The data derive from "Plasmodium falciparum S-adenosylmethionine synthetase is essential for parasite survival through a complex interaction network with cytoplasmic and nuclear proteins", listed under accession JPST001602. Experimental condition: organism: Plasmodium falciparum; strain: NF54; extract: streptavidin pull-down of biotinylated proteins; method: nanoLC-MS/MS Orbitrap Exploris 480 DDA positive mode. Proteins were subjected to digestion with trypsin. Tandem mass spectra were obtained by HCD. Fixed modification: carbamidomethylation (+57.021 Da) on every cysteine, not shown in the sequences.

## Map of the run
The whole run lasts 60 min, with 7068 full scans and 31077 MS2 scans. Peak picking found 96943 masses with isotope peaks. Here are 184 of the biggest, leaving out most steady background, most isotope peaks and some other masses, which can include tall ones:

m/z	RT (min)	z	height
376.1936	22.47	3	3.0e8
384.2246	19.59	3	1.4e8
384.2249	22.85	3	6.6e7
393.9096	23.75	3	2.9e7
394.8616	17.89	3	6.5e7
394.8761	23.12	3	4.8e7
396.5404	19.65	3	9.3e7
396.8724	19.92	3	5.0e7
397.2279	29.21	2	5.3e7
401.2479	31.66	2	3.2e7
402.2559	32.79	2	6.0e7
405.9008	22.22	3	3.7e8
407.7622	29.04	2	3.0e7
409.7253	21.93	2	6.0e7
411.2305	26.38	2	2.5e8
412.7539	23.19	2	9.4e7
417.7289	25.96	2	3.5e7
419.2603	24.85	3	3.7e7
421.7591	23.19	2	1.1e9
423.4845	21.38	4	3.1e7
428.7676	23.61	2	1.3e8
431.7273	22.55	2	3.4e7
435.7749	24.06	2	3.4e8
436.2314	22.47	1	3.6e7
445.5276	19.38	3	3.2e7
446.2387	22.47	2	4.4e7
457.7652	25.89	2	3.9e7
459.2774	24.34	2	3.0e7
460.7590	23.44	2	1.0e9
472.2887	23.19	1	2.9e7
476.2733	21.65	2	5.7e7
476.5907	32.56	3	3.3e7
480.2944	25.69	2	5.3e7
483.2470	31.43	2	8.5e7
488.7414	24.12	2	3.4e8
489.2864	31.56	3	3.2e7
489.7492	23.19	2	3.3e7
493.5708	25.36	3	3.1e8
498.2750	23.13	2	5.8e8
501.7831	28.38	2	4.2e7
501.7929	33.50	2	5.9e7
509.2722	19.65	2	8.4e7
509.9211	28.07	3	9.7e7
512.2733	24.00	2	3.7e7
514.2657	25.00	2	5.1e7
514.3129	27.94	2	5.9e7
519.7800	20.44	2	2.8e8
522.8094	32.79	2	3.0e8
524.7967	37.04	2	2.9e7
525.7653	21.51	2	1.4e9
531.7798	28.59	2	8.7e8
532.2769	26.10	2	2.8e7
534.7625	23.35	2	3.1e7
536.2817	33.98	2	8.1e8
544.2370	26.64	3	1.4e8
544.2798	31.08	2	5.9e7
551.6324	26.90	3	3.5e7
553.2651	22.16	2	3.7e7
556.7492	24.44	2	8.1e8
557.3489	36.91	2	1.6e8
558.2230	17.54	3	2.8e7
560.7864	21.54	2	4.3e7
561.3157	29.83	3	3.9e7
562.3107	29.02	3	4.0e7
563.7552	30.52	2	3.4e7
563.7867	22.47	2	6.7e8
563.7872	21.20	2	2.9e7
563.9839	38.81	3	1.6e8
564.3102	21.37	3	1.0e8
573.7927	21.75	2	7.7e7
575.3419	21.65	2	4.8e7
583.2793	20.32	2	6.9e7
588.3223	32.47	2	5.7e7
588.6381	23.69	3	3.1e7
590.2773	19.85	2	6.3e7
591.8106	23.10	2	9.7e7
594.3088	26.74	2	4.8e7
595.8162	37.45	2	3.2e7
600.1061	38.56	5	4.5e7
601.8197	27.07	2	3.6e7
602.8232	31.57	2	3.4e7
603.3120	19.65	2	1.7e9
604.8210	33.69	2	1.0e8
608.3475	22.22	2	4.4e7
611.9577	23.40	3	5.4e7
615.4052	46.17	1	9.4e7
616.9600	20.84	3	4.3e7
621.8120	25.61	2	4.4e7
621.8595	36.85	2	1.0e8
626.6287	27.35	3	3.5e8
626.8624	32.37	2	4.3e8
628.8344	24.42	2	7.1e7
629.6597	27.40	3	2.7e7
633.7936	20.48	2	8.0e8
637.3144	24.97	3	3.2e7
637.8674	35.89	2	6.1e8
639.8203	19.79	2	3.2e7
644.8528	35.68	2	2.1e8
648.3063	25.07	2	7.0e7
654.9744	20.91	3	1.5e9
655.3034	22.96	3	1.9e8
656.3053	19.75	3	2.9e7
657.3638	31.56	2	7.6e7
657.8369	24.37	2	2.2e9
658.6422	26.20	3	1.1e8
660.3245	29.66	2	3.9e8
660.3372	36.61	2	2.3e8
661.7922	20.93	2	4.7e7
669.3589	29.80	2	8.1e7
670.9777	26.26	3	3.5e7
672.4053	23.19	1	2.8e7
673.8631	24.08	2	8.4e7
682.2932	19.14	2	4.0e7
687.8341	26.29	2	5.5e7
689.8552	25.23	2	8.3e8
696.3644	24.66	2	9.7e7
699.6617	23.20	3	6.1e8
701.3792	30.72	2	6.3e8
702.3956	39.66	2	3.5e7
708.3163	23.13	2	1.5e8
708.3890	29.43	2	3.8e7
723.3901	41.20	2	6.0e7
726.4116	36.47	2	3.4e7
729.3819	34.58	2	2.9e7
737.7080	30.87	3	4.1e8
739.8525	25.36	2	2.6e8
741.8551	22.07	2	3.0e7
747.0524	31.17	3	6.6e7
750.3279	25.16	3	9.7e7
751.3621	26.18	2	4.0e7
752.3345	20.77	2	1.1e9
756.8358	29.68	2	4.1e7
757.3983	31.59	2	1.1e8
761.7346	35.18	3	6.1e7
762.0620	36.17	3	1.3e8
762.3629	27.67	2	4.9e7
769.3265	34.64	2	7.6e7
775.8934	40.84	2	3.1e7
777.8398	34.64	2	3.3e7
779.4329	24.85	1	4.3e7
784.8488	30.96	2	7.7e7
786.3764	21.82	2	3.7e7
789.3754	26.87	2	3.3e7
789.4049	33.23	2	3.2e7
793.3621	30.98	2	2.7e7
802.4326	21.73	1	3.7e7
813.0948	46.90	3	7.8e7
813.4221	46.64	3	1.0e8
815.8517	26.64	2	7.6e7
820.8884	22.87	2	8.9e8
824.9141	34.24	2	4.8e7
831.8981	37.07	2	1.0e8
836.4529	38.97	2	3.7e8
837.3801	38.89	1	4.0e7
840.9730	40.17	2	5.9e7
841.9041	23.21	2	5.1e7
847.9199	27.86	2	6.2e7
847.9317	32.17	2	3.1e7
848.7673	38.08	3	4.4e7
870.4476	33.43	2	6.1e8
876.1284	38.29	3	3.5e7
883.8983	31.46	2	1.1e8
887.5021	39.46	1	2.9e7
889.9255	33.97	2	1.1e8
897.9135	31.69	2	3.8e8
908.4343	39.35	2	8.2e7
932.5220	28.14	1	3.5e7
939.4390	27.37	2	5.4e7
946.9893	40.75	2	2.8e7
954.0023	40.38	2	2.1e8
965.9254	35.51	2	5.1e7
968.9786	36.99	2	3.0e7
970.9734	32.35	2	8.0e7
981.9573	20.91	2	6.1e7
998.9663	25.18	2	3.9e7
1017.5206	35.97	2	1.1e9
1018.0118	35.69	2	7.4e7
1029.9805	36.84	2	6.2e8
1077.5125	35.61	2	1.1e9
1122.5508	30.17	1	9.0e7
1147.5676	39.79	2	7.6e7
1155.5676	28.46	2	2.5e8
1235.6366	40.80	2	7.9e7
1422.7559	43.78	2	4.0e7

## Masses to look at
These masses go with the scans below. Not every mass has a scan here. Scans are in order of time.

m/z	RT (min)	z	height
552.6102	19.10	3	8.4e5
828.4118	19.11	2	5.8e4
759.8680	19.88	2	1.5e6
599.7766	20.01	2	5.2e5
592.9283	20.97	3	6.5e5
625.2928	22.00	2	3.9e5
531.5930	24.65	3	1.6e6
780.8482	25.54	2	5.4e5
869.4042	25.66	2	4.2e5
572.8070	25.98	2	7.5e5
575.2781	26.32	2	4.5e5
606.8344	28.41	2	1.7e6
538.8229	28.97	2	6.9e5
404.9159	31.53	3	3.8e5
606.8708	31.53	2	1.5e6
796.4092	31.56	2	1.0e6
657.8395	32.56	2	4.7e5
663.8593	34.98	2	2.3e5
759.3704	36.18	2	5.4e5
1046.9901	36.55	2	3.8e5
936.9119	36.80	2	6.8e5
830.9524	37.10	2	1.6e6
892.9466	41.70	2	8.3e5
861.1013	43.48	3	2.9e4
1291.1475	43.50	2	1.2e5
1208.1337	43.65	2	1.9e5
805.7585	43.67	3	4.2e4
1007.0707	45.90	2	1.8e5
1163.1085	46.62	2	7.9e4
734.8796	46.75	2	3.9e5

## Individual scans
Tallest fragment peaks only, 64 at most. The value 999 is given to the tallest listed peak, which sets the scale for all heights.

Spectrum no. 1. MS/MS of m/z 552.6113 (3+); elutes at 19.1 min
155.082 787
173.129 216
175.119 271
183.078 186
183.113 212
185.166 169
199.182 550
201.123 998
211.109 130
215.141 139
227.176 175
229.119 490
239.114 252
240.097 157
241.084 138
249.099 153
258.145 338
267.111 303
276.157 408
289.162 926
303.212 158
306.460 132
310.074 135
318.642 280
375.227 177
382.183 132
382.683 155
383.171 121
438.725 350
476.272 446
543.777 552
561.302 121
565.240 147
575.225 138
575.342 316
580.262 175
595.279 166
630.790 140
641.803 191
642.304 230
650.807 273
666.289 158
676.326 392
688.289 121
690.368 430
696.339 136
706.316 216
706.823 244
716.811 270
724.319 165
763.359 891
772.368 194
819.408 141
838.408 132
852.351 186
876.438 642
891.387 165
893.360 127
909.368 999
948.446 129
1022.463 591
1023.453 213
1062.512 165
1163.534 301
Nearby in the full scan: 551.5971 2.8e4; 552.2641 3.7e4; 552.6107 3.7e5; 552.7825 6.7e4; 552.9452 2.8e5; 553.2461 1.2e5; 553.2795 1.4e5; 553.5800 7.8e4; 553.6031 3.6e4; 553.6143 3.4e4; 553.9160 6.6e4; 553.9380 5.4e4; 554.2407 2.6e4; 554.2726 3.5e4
Annotation:
y2 276.157
y3 375.227
y4 476.272
y5 575.342
y6 690.368
y7 819.408
y8 948.446
y9 1062.512
y10 1163.534
y11^2 650.807
b2 227.176
y2-18 258.145
y11-18^2 641.803
y12-18^2 706.316
y12-17^2 706.823
y13-17^2 763.359
a2 199.182
y11-18^2 iso1 642.304
Call: ILEHTNEEDVTVEK (prob. 99%)

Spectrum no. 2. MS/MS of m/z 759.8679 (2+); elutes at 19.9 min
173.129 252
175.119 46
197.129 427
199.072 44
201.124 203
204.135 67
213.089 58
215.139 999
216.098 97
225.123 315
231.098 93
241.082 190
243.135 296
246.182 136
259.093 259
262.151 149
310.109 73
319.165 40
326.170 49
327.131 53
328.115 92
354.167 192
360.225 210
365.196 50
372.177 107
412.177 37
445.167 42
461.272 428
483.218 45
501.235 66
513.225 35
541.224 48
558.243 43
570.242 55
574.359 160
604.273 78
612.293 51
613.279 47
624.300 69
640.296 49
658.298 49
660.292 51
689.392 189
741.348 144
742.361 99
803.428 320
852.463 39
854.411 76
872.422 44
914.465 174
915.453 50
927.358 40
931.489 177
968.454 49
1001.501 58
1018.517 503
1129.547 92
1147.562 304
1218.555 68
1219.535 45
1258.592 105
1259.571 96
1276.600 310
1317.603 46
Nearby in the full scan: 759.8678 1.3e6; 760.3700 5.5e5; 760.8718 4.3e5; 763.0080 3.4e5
Annotation:
y2 246.182
y3 360.225
y4 461.272
y5 574.359
y6 689.392
y7 803.428
y8 931.489
y9 1018.517
y10 1147.562
y11 1276.600
b2 243.135
b3 372.177
y8-17 914.465
y9-17 1001.501
y10-18 1129.547
y11-18 1258.592
y11-17 1259.571
b2-18 225.123
b3-18 354.167
b5-18 570.242
a2 215.139
int. SQ 216.098
int. EE-28 231.098
int. EE-18 241.082
int. EE 259.093
int. SQND 445.167
Call: EIEESQNDITNVK (prob. 99%)

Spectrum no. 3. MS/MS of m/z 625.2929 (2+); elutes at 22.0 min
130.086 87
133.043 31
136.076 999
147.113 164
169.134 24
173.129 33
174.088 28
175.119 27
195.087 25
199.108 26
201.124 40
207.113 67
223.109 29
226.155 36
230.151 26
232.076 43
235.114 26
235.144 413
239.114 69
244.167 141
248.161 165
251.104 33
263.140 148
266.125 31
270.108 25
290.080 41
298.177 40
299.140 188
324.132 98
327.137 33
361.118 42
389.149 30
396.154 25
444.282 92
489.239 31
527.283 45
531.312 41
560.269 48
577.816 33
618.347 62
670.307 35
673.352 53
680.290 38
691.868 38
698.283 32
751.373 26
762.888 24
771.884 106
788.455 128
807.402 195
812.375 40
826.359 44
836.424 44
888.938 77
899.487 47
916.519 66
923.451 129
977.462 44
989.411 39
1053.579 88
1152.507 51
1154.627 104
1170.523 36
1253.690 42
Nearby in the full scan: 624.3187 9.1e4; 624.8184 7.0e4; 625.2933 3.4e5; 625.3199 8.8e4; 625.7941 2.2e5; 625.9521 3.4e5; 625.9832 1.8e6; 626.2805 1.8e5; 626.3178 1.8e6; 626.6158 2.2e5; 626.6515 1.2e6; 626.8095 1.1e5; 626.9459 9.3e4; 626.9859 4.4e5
Annotation:
y1 147.113
y2 244.167
y5 560.269
y6 673.352
y7 836.424
y8 923.451
b2 327.137
y1-17 130.086
y2-18 226.155
b3-18 396.154
a2 299.140
Y immonium 136.076
Call: YYSYLSNDPK (prob. 99%)
Further peaks fit a co-eluting peptide: VYACEVTHQGLSSPVTK, charge 3, m/z 625.98; its peaks: y2 248.161, b2 263.140, y4 444.282, y5 531.312, y6 618.347, y8 788.455, y9 916.519, y10 1053.579, y11 1154.627, y12 1253.690

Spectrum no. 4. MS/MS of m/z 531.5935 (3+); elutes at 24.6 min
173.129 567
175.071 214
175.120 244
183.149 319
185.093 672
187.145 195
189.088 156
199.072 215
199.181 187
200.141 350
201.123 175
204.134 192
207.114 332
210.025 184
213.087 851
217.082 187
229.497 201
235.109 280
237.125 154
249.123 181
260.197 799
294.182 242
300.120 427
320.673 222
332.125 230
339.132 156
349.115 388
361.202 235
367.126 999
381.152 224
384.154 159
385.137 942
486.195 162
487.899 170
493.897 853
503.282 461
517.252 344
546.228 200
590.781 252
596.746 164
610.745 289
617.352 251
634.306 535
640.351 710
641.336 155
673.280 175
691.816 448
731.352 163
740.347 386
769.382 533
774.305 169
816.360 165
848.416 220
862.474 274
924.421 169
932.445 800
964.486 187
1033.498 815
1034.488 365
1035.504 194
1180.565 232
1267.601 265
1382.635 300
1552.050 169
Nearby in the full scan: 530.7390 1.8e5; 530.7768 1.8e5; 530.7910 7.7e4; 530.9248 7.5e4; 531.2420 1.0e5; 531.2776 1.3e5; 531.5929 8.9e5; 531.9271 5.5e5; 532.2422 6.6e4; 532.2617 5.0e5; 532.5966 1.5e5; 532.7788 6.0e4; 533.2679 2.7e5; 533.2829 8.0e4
Annotation:
y2 260.197
y4 503.282
y5 640.351
y5^2 320.673
y6 769.382
y7 932.445
y8 1033.498
y8^2 517.252
y9 1180.565
y9^2 590.781
y10 1267.601
y10^2 634.306
y11 1382.635
y11^2 691.816
y12^2 740.347
y12^3 493.897
a2 183.149
int. PDS 300.120
int. EHN 381.152
Call: LPDSFTYEHNELK (prob. 99%)

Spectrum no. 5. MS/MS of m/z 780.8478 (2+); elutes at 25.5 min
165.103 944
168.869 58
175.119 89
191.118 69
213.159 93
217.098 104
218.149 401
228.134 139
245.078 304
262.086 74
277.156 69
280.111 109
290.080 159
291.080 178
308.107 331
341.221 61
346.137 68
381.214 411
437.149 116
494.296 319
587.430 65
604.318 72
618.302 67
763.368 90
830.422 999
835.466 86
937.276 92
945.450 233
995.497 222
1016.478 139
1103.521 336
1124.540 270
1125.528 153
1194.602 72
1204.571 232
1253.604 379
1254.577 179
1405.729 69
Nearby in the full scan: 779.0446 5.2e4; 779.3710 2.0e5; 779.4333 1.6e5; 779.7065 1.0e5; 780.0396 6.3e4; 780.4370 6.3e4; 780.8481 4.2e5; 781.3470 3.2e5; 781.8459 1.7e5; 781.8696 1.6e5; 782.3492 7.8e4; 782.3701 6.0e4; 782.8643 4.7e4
Annotation:
y2 218.149
y3 381.214
y4 494.296
y7 835.466
y8 995.497
y9 1124.540
b2 308.107
b3 437.149
b7-17 937.276
a2 280.111
int. NIL 341.221
Call: FCEECNNILYAK (prob. 99%)
Further peaks fit a co-eluting peptide: EDLTSADPEGQIMR, charge 2, m/z 781.37; its peaks: y1 175.119, b2 245.078, y7 830.422, y8 945.450, y9 1016.478, y10 1103.521

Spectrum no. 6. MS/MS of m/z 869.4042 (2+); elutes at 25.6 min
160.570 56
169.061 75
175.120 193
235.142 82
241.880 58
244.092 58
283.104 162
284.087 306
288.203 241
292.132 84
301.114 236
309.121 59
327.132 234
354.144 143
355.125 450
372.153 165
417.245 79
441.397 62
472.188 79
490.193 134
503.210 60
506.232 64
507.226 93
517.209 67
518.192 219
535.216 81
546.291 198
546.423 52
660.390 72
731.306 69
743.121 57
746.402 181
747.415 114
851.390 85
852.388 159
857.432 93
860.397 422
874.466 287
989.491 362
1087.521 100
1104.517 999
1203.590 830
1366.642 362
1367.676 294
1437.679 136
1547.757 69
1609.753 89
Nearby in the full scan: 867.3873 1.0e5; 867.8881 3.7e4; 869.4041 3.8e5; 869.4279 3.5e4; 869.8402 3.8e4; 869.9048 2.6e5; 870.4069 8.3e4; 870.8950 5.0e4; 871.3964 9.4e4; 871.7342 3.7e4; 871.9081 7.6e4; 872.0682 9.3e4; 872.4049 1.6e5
Annotation:
y1 175.120
y2 288.203
y3 417.245
y4 546.291
y6 746.402
y7 874.466
y8 989.491
y9 1104.517
y10 1203.590
y11 1366.642
y12 1437.679
y14 1609.753
b3 301.114
b4 372.153
b5 535.216
y7-17 857.432
b2-17 169.061
b3-18 283.104
b3-17 284.087
b4-18 354.144
b4-17 355.125
b5-18 517.209
b5-17 518.192
b7-18 731.306
parent-18^2 860.397
int. DQ 244.092
Call: QGDAYVDDQSIEEIR (prob. 99%)

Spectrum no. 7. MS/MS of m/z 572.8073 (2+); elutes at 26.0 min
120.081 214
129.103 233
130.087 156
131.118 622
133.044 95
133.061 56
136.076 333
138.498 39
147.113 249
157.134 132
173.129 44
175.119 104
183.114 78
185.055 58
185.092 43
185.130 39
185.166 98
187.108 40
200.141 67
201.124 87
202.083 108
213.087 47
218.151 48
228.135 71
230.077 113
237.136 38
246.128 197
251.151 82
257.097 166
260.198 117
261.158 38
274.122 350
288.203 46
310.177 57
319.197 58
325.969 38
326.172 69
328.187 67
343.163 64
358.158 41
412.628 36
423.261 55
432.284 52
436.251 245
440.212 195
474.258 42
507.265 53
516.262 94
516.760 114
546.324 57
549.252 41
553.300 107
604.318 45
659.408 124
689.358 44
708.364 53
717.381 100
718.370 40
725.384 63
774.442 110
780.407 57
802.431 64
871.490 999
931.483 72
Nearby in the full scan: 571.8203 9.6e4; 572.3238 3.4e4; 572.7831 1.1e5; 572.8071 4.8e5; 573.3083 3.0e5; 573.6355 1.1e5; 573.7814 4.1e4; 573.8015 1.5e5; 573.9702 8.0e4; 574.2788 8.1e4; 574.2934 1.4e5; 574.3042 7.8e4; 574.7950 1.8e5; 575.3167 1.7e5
Annotation:
y1 147.113
y2 218.151
y3 319.197
y4 432.284
y5 546.324
y6 659.408
y7 774.442
y8 871.490
y8^2 436.251
y9^2 516.262
b2 274.122
y1-18 129.103
y1-17 130.087
y2-18 200.141
y2-17 201.124
y9-18^2 507.265
a2 246.128
int. PDL 326.172
int. DLN 343.163
int. PDLN 440.212
int. PDLNI 553.300
C(cam) immonium 133.044
y9^2 iso1 516.760
Call: ICPDLNITAK (prob. 99%)

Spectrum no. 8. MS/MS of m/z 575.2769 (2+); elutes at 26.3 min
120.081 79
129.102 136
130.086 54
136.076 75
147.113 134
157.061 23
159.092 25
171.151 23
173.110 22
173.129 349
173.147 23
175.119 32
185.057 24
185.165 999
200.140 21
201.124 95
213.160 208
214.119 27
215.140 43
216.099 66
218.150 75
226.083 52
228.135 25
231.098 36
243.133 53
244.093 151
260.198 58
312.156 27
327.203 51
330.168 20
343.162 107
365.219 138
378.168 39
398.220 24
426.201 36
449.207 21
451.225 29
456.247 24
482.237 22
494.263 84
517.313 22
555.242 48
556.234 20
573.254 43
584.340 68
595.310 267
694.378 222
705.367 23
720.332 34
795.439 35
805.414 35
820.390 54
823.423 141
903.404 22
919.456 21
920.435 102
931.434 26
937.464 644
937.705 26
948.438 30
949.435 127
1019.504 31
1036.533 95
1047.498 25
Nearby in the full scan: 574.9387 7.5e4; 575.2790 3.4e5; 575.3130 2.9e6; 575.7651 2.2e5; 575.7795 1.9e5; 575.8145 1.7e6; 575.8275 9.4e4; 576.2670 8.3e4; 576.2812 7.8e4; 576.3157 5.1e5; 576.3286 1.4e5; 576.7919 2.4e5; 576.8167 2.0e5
Annotation:
y1 147.113
y2 260.198
y6 705.367
y7 820.390
y8 949.435
b2 201.124
b3 330.168
y1-18 129.102
y1-17 130.086
y8-18 931.434
b3-18 312.156
a2 173.129
Call: SIEDMANEIK (prob. 99%)

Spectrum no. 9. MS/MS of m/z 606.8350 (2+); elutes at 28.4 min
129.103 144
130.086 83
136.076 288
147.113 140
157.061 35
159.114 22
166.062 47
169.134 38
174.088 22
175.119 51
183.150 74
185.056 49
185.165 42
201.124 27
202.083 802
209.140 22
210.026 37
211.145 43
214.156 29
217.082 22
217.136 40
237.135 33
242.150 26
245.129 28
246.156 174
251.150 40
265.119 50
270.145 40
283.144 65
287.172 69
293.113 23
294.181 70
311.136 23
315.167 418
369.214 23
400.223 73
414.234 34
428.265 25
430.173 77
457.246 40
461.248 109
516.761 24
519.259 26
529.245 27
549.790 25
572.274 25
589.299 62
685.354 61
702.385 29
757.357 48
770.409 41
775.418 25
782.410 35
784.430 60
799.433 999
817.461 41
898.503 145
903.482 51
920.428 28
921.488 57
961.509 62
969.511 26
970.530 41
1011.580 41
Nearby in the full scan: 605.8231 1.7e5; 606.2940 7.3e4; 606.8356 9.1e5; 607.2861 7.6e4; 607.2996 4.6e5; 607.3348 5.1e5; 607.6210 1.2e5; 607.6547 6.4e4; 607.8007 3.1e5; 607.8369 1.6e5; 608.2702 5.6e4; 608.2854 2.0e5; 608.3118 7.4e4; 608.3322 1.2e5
Annotation:
y1 175.119
y2 246.156
y5 589.299
y6 702.385
y7 799.433
y7^2 400.223
y8 898.503
y9 1011.580
b2 202.083
b3 315.167
b4 414.234
y5-17 572.274
y6-17 685.354
y7-17 782.410
b2-17 185.056
a2 174.088
a3 287.172
int. PI-28 183.150
int. PI 211.145
Call: SNIVPIVEDAR (prob. 99%)
Further peaks fit a co-eluting peptide: YEHVLDYFK, charge 2, m/z 607.30; its peaks: y1 147.113, b2 293.113, y2 294.181, b3 430.173, y3 457.246, b4 529.245, b6 757.357, y6 784.430, y7 921.488

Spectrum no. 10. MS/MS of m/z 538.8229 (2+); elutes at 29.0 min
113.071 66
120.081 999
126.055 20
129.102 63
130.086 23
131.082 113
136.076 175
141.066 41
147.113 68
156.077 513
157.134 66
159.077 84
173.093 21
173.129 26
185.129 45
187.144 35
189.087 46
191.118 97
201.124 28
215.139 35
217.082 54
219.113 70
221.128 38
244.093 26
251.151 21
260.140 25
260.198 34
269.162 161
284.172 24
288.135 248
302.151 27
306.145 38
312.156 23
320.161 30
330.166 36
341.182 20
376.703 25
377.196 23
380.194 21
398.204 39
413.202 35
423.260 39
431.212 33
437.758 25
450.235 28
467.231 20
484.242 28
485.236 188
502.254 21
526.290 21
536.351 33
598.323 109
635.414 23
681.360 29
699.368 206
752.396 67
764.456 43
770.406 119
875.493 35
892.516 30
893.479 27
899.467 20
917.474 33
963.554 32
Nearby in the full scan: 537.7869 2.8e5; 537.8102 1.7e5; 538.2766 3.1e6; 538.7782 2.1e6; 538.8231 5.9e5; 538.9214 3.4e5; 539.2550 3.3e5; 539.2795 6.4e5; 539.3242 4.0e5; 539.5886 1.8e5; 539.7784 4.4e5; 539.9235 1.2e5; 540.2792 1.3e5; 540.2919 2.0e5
Annotation:
y1 147.113
y2 260.198
y3 423.260
y5 635.414
y6 764.456
y7 892.516
y8 963.554
b2 185.129
y1-18 129.102
y1-17 130.086
y7-17 875.493
y7-18^2 437.758
a2 157.134
Y immonium 136.076
Call: LAQEVLYLK (prob. 90%)

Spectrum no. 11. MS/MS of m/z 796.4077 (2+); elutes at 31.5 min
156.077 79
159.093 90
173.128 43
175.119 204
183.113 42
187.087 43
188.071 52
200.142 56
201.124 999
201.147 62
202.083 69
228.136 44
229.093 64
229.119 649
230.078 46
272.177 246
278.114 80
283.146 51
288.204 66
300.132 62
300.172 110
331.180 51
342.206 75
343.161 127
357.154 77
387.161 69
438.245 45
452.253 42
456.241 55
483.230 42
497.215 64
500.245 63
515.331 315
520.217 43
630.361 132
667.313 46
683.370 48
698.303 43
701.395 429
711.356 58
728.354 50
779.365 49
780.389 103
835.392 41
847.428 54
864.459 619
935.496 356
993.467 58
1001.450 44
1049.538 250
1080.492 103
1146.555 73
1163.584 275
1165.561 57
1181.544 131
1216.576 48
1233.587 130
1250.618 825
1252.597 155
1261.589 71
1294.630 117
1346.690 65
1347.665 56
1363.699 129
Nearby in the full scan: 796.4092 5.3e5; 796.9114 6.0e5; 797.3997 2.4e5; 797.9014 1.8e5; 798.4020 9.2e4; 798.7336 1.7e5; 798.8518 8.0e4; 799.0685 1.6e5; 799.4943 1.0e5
Annotation:
y1 175.119
y2 288.204
y4 515.331
y5 630.361
y6 701.395
y7 864.459
y8 935.496
y9 1049.538
y10 1163.584
y11 1250.618
y12 1363.699
b2 229.119
b3 342.206
b7 728.354
y7-17 847.428
y10-17 1146.555
y11-17 1233.587
a2 201.124
int. NL-28 200.142
int. SN 202.083
int. NL 228.136
int. NN 229.093
int. DN 230.078
int. NNA 300.132
int. DNL 343.161
int. SNNA 387.161
Call: DIISNNAYADNLIR (prob. 99%)

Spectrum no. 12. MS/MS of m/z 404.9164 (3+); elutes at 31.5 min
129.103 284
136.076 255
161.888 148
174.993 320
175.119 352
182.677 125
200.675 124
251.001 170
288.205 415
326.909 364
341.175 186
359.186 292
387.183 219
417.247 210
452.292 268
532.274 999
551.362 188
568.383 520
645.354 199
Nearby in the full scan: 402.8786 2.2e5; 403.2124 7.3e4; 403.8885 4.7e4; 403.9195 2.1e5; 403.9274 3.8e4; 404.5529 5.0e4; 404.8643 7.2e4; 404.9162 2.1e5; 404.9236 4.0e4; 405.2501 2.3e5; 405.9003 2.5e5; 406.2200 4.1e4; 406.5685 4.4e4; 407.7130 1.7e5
Annotation:
y1 175.119
y2 288.205
y3 417.247
y4 532.274
y5 645.354
b5 568.383
b4-17 452.292
b5-17 551.362
Call: KLINVIDELR (prob. 99%)

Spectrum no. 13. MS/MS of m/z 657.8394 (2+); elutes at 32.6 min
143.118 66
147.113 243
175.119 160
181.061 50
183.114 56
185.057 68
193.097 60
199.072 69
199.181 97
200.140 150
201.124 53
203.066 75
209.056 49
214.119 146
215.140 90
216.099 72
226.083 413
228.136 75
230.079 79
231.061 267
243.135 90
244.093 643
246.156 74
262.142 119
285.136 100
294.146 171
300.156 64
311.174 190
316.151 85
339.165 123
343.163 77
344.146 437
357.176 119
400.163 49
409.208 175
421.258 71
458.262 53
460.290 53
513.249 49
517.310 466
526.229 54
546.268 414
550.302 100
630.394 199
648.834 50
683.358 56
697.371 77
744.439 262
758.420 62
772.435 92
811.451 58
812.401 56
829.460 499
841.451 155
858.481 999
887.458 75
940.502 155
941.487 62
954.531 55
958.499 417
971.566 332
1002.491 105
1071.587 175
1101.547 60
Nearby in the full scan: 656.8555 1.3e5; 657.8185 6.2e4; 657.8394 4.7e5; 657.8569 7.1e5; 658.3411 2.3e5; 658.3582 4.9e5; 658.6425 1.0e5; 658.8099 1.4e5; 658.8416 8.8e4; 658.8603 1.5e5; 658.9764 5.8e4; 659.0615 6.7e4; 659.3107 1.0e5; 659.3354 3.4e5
Annotation:
y1 147.113
y2 262.142
y3 409.208
y4 546.268
y6 772.435
y7 829.460
y8 958.499
y9 1071.587
b2 244.093
b3 357.176
y7-18 811.451
y8-18 940.502
b2-18 226.083
b3-18 339.165
a2 216.099
parent-18^2 648.834
int. IEG 300.156
int. HFD 400.163
int. GIIH 421.258
int. IHFD 513.249
Call: ENIEGIIHFDK (prob. 99%)

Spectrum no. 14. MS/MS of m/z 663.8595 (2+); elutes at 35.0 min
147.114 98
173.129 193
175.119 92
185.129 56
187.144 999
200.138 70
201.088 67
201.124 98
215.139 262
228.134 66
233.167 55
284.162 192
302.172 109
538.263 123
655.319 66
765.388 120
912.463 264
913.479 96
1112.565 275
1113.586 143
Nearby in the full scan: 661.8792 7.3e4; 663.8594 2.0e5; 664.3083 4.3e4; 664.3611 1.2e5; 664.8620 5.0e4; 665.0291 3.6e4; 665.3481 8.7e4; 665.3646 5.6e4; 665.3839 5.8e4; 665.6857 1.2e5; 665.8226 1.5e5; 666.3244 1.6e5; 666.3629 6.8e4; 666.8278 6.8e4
Annotation:
y1 147.114
y4 538.263
y6 765.388
y7 912.463
y9 1112.565
b2 215.139
b3 302.172
b3-18 284.162
a2 187.144
int. IS-28 173.129
int. NI-28 200.138
int. IS 201.124
int. NI 228.134
Call: TISIFNINNYK (prob. 99%)

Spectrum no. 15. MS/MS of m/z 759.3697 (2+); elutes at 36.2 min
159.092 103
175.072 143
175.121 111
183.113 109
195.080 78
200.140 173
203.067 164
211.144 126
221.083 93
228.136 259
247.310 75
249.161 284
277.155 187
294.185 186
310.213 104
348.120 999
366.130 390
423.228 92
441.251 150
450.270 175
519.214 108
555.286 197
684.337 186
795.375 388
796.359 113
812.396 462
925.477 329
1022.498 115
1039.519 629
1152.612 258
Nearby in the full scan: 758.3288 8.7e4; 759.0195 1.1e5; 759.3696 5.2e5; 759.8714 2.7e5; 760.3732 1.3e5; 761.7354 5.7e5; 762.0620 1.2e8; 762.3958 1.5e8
Annotation:
y2 294.185
y3 441.251
y4 555.286
y5 684.337
y6 812.396
y7 925.477
y8 1039.519
y9 1152.612
b2 203.067
b3 366.130
y2-17 277.155
y6-17 795.375
y8-17 1022.498
b3-18 348.120
a2 175.072
int. LN-28 200.140
int. LN 228.136
Call: DSYLNIQENFFK (prob. 99%)

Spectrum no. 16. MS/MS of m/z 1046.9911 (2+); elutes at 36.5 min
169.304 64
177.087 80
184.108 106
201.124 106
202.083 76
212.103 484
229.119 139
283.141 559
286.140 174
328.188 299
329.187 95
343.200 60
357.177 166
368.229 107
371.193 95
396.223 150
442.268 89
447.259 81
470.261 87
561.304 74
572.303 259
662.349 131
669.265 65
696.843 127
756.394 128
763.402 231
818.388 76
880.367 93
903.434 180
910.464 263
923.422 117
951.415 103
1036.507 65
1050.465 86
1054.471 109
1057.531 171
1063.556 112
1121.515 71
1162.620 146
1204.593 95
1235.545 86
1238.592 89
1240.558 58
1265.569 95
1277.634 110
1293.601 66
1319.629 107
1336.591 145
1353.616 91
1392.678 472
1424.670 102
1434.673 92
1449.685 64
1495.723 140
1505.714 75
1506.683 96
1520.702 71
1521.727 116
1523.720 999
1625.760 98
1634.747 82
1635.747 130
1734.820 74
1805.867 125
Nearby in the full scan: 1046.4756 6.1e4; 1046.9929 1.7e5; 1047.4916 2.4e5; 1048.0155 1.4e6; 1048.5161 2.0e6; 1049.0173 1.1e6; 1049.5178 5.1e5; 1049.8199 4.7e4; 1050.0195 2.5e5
Annotation:
y4 447.259
y5 561.304
y6 662.349
y7 763.402
y8 910.464
y9 1057.531
y10 1204.593
y11 1319.629
y13 1520.702
y14 1634.747
b2 229.119
b3 328.188
y3-17 343.200
a2 201.124
y14 iso1 1635.747
Call: IDVMNSNDFFFTTNSNVK (prob. 99%)

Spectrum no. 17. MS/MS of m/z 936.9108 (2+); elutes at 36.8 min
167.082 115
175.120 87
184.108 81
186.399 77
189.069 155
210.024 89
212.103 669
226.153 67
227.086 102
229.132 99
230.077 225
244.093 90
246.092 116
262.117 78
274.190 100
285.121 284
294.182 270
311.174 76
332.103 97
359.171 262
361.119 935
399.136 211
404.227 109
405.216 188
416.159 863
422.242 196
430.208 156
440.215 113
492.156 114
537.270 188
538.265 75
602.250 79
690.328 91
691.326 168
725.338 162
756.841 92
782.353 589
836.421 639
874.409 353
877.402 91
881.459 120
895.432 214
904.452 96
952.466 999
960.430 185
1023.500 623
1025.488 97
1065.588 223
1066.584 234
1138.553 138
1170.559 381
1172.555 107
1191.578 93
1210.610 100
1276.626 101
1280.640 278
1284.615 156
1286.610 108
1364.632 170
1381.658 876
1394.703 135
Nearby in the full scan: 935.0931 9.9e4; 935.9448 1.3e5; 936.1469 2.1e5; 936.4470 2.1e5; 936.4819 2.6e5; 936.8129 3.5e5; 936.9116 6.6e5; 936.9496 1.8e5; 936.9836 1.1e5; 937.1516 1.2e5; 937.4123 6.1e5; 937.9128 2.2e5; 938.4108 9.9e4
Annotation:
y2 294.182
y3 422.242
y4 537.270
y6 725.338
y7 782.353
y8 895.432
y9 952.466
y10 1023.500
y11 1170.559
y12 1284.615
y13 1381.658
y13^2 691.326
y14^2 756.841
b2 189.069
b3 246.092
b4 361.119
b5 492.156
y3-18 404.227
y3-17 405.216
y13-17 1364.632
int. PN-28 184.108
int. PN 212.103
int. GGD 230.077
int. DQ 244.093
int. NF 262.117
int. PNF 359.171
int. PNFA 430.208
Call: MGGDMPNFAGLGGMDQFK (prob. 99%)

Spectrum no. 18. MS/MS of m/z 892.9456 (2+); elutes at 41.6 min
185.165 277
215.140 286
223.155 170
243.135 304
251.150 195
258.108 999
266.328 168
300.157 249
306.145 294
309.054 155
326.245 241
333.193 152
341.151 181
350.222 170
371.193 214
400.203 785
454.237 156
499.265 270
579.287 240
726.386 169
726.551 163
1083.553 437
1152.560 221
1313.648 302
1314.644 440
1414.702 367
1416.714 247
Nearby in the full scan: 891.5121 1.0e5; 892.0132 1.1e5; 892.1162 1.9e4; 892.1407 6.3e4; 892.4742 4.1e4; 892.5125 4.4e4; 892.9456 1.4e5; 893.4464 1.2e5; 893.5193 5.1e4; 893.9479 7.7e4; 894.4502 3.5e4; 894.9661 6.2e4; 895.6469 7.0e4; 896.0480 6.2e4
Annotation:
y3 400.203
y4 499.265
y6 726.386
y9 1083.553
y11 1313.648
y12 1414.702
b3 258.108
b4 371.193
b5-18 454.237
int. LT 215.140
int. HI-28 223.155
int. EL 243.135
int. HI 251.150
int. GEL 300.157
int. IVH 350.222
y11 iso1 1314.644
Call: AGELTTEEIDNIVHIM (prob. 90%)

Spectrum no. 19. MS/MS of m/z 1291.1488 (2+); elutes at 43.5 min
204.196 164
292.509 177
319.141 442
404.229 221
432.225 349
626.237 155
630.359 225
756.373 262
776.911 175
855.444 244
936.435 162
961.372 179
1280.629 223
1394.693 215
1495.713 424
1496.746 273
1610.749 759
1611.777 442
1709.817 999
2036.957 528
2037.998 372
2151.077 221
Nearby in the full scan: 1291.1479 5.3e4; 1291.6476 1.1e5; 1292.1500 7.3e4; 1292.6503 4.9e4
Annotation:
y5 630.359
y10 1280.629
y12 1495.713
y13 1610.749
y14 1709.817
y17 2036.957
b3 319.141
b4 432.225
b7-17 756.373
b8-17 855.444
a4 404.229
Call: GFNIINNVVDTNNMEYINLIDR (prob. 90%)

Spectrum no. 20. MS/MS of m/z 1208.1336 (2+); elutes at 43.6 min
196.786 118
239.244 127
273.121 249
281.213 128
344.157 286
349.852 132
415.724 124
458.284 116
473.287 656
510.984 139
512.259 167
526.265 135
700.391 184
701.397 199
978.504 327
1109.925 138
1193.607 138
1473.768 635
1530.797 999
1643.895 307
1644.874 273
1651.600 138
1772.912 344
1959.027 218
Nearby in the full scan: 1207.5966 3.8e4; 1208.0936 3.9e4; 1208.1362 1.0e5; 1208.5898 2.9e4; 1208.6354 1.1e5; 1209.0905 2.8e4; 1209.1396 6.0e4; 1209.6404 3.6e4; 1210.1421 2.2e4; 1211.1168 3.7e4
Annotation:
y4 473.287
y8 978.504
y13 1473.768
y14 1530.797
y15 1643.895
y16 1772.912
y18 1959.027
b3 273.121
b4 344.157
b6-18 526.265
Call: TGNALSVELGPGILDNIYDGIQR (prob. 90%)

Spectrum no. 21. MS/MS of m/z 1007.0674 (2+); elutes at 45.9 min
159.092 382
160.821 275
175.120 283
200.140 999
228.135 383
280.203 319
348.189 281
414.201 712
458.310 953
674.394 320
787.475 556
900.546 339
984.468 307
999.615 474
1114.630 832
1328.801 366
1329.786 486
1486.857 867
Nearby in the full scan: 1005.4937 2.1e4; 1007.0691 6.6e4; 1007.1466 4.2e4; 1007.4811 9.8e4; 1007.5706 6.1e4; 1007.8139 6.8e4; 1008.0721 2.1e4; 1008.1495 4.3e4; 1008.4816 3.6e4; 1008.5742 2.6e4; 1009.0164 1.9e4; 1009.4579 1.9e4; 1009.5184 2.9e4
Annotation:
y1 175.120
y4 458.310
y6 674.394
y7 787.475
y8 900.546
y9 999.615
y10 1114.630
y12 1328.801
y14 1486.857
b2 228.135
b4 414.201
a2 200.140
Call: NIEGLGTTIDVILTN(deam)GILR (prob. 98%)

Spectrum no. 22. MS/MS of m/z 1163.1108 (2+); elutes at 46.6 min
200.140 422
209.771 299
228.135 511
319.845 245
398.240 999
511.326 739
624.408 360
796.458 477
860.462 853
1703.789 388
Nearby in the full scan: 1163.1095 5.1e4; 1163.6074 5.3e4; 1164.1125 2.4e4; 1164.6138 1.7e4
Annotation:
y7 860.462
b2 228.135
b4 398.240
b5 511.326
b6 624.408
y7-64 796.458
a2 200.140
Call: NIVALIIDSDYTFPLM(ox)ENIK (prob. 90%)

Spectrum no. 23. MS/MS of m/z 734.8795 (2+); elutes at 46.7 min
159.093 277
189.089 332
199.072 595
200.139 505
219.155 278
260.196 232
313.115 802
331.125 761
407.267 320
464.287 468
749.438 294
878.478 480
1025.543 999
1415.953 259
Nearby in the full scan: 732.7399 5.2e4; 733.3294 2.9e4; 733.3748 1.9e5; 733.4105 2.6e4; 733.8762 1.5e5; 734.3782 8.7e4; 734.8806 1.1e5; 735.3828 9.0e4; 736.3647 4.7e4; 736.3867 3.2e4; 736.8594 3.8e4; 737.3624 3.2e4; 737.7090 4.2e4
Annotation:
y2 260.196
y3 407.267
y4 464.287
y6 749.438
y7 878.478
y8 1025.543
b3 331.125
b2-18 199.072
b3-18 313.115
a2 189.089
W immonium 159.093
Call: DTNIFEWVGFIK (prob. 99%)

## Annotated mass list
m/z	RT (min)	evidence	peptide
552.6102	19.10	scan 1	ILEHTNEEDVTVEK
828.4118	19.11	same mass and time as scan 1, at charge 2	ILEHTNEEDVTVEK
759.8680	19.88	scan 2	EIEESQNDITNVK
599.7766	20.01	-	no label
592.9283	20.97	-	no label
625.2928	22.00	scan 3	YYSYLSNDPK
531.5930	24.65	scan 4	LPDSFTYEHNELK
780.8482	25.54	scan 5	FCEECNNILYAK
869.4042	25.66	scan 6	QGDAYVDDQSIEEIR
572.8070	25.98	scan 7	ICPDLNITAK
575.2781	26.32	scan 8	SIEDMANEIK
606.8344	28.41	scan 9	SNIVPIVEDAR
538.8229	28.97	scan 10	LAQEVLYLK
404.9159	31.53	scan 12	KLINVIDELR
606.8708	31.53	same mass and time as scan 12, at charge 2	KLINVIDELR
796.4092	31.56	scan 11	DIISNNAYADNLIR
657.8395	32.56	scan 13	ENIEGIIHFDK
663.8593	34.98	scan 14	TISIFNINNYK
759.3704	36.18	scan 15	DSYLNIQENFFK
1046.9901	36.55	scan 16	IDVMNSNDFFFTTNSNVK
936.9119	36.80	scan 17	MGGDMPNFAGLGGMDQFK
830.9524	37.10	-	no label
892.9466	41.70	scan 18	AGELTTEEIDNIVHIM
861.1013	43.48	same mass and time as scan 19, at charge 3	GFNIINNVVDTNNMEYINLIDR
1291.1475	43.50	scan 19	GFNIINNVVDTNNMEYINLIDR
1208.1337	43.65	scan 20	TGNALSVELGPGILDNIYDGIQR
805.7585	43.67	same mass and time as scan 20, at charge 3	TGNALSVELGPGILDNIYDGIQR
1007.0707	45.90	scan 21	NIEGLGTTIDVILTN(deam)GILR
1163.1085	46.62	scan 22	NIVALIIDSDYTFPLM(ox)ENIK
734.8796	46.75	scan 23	DTNIFEWVGFIK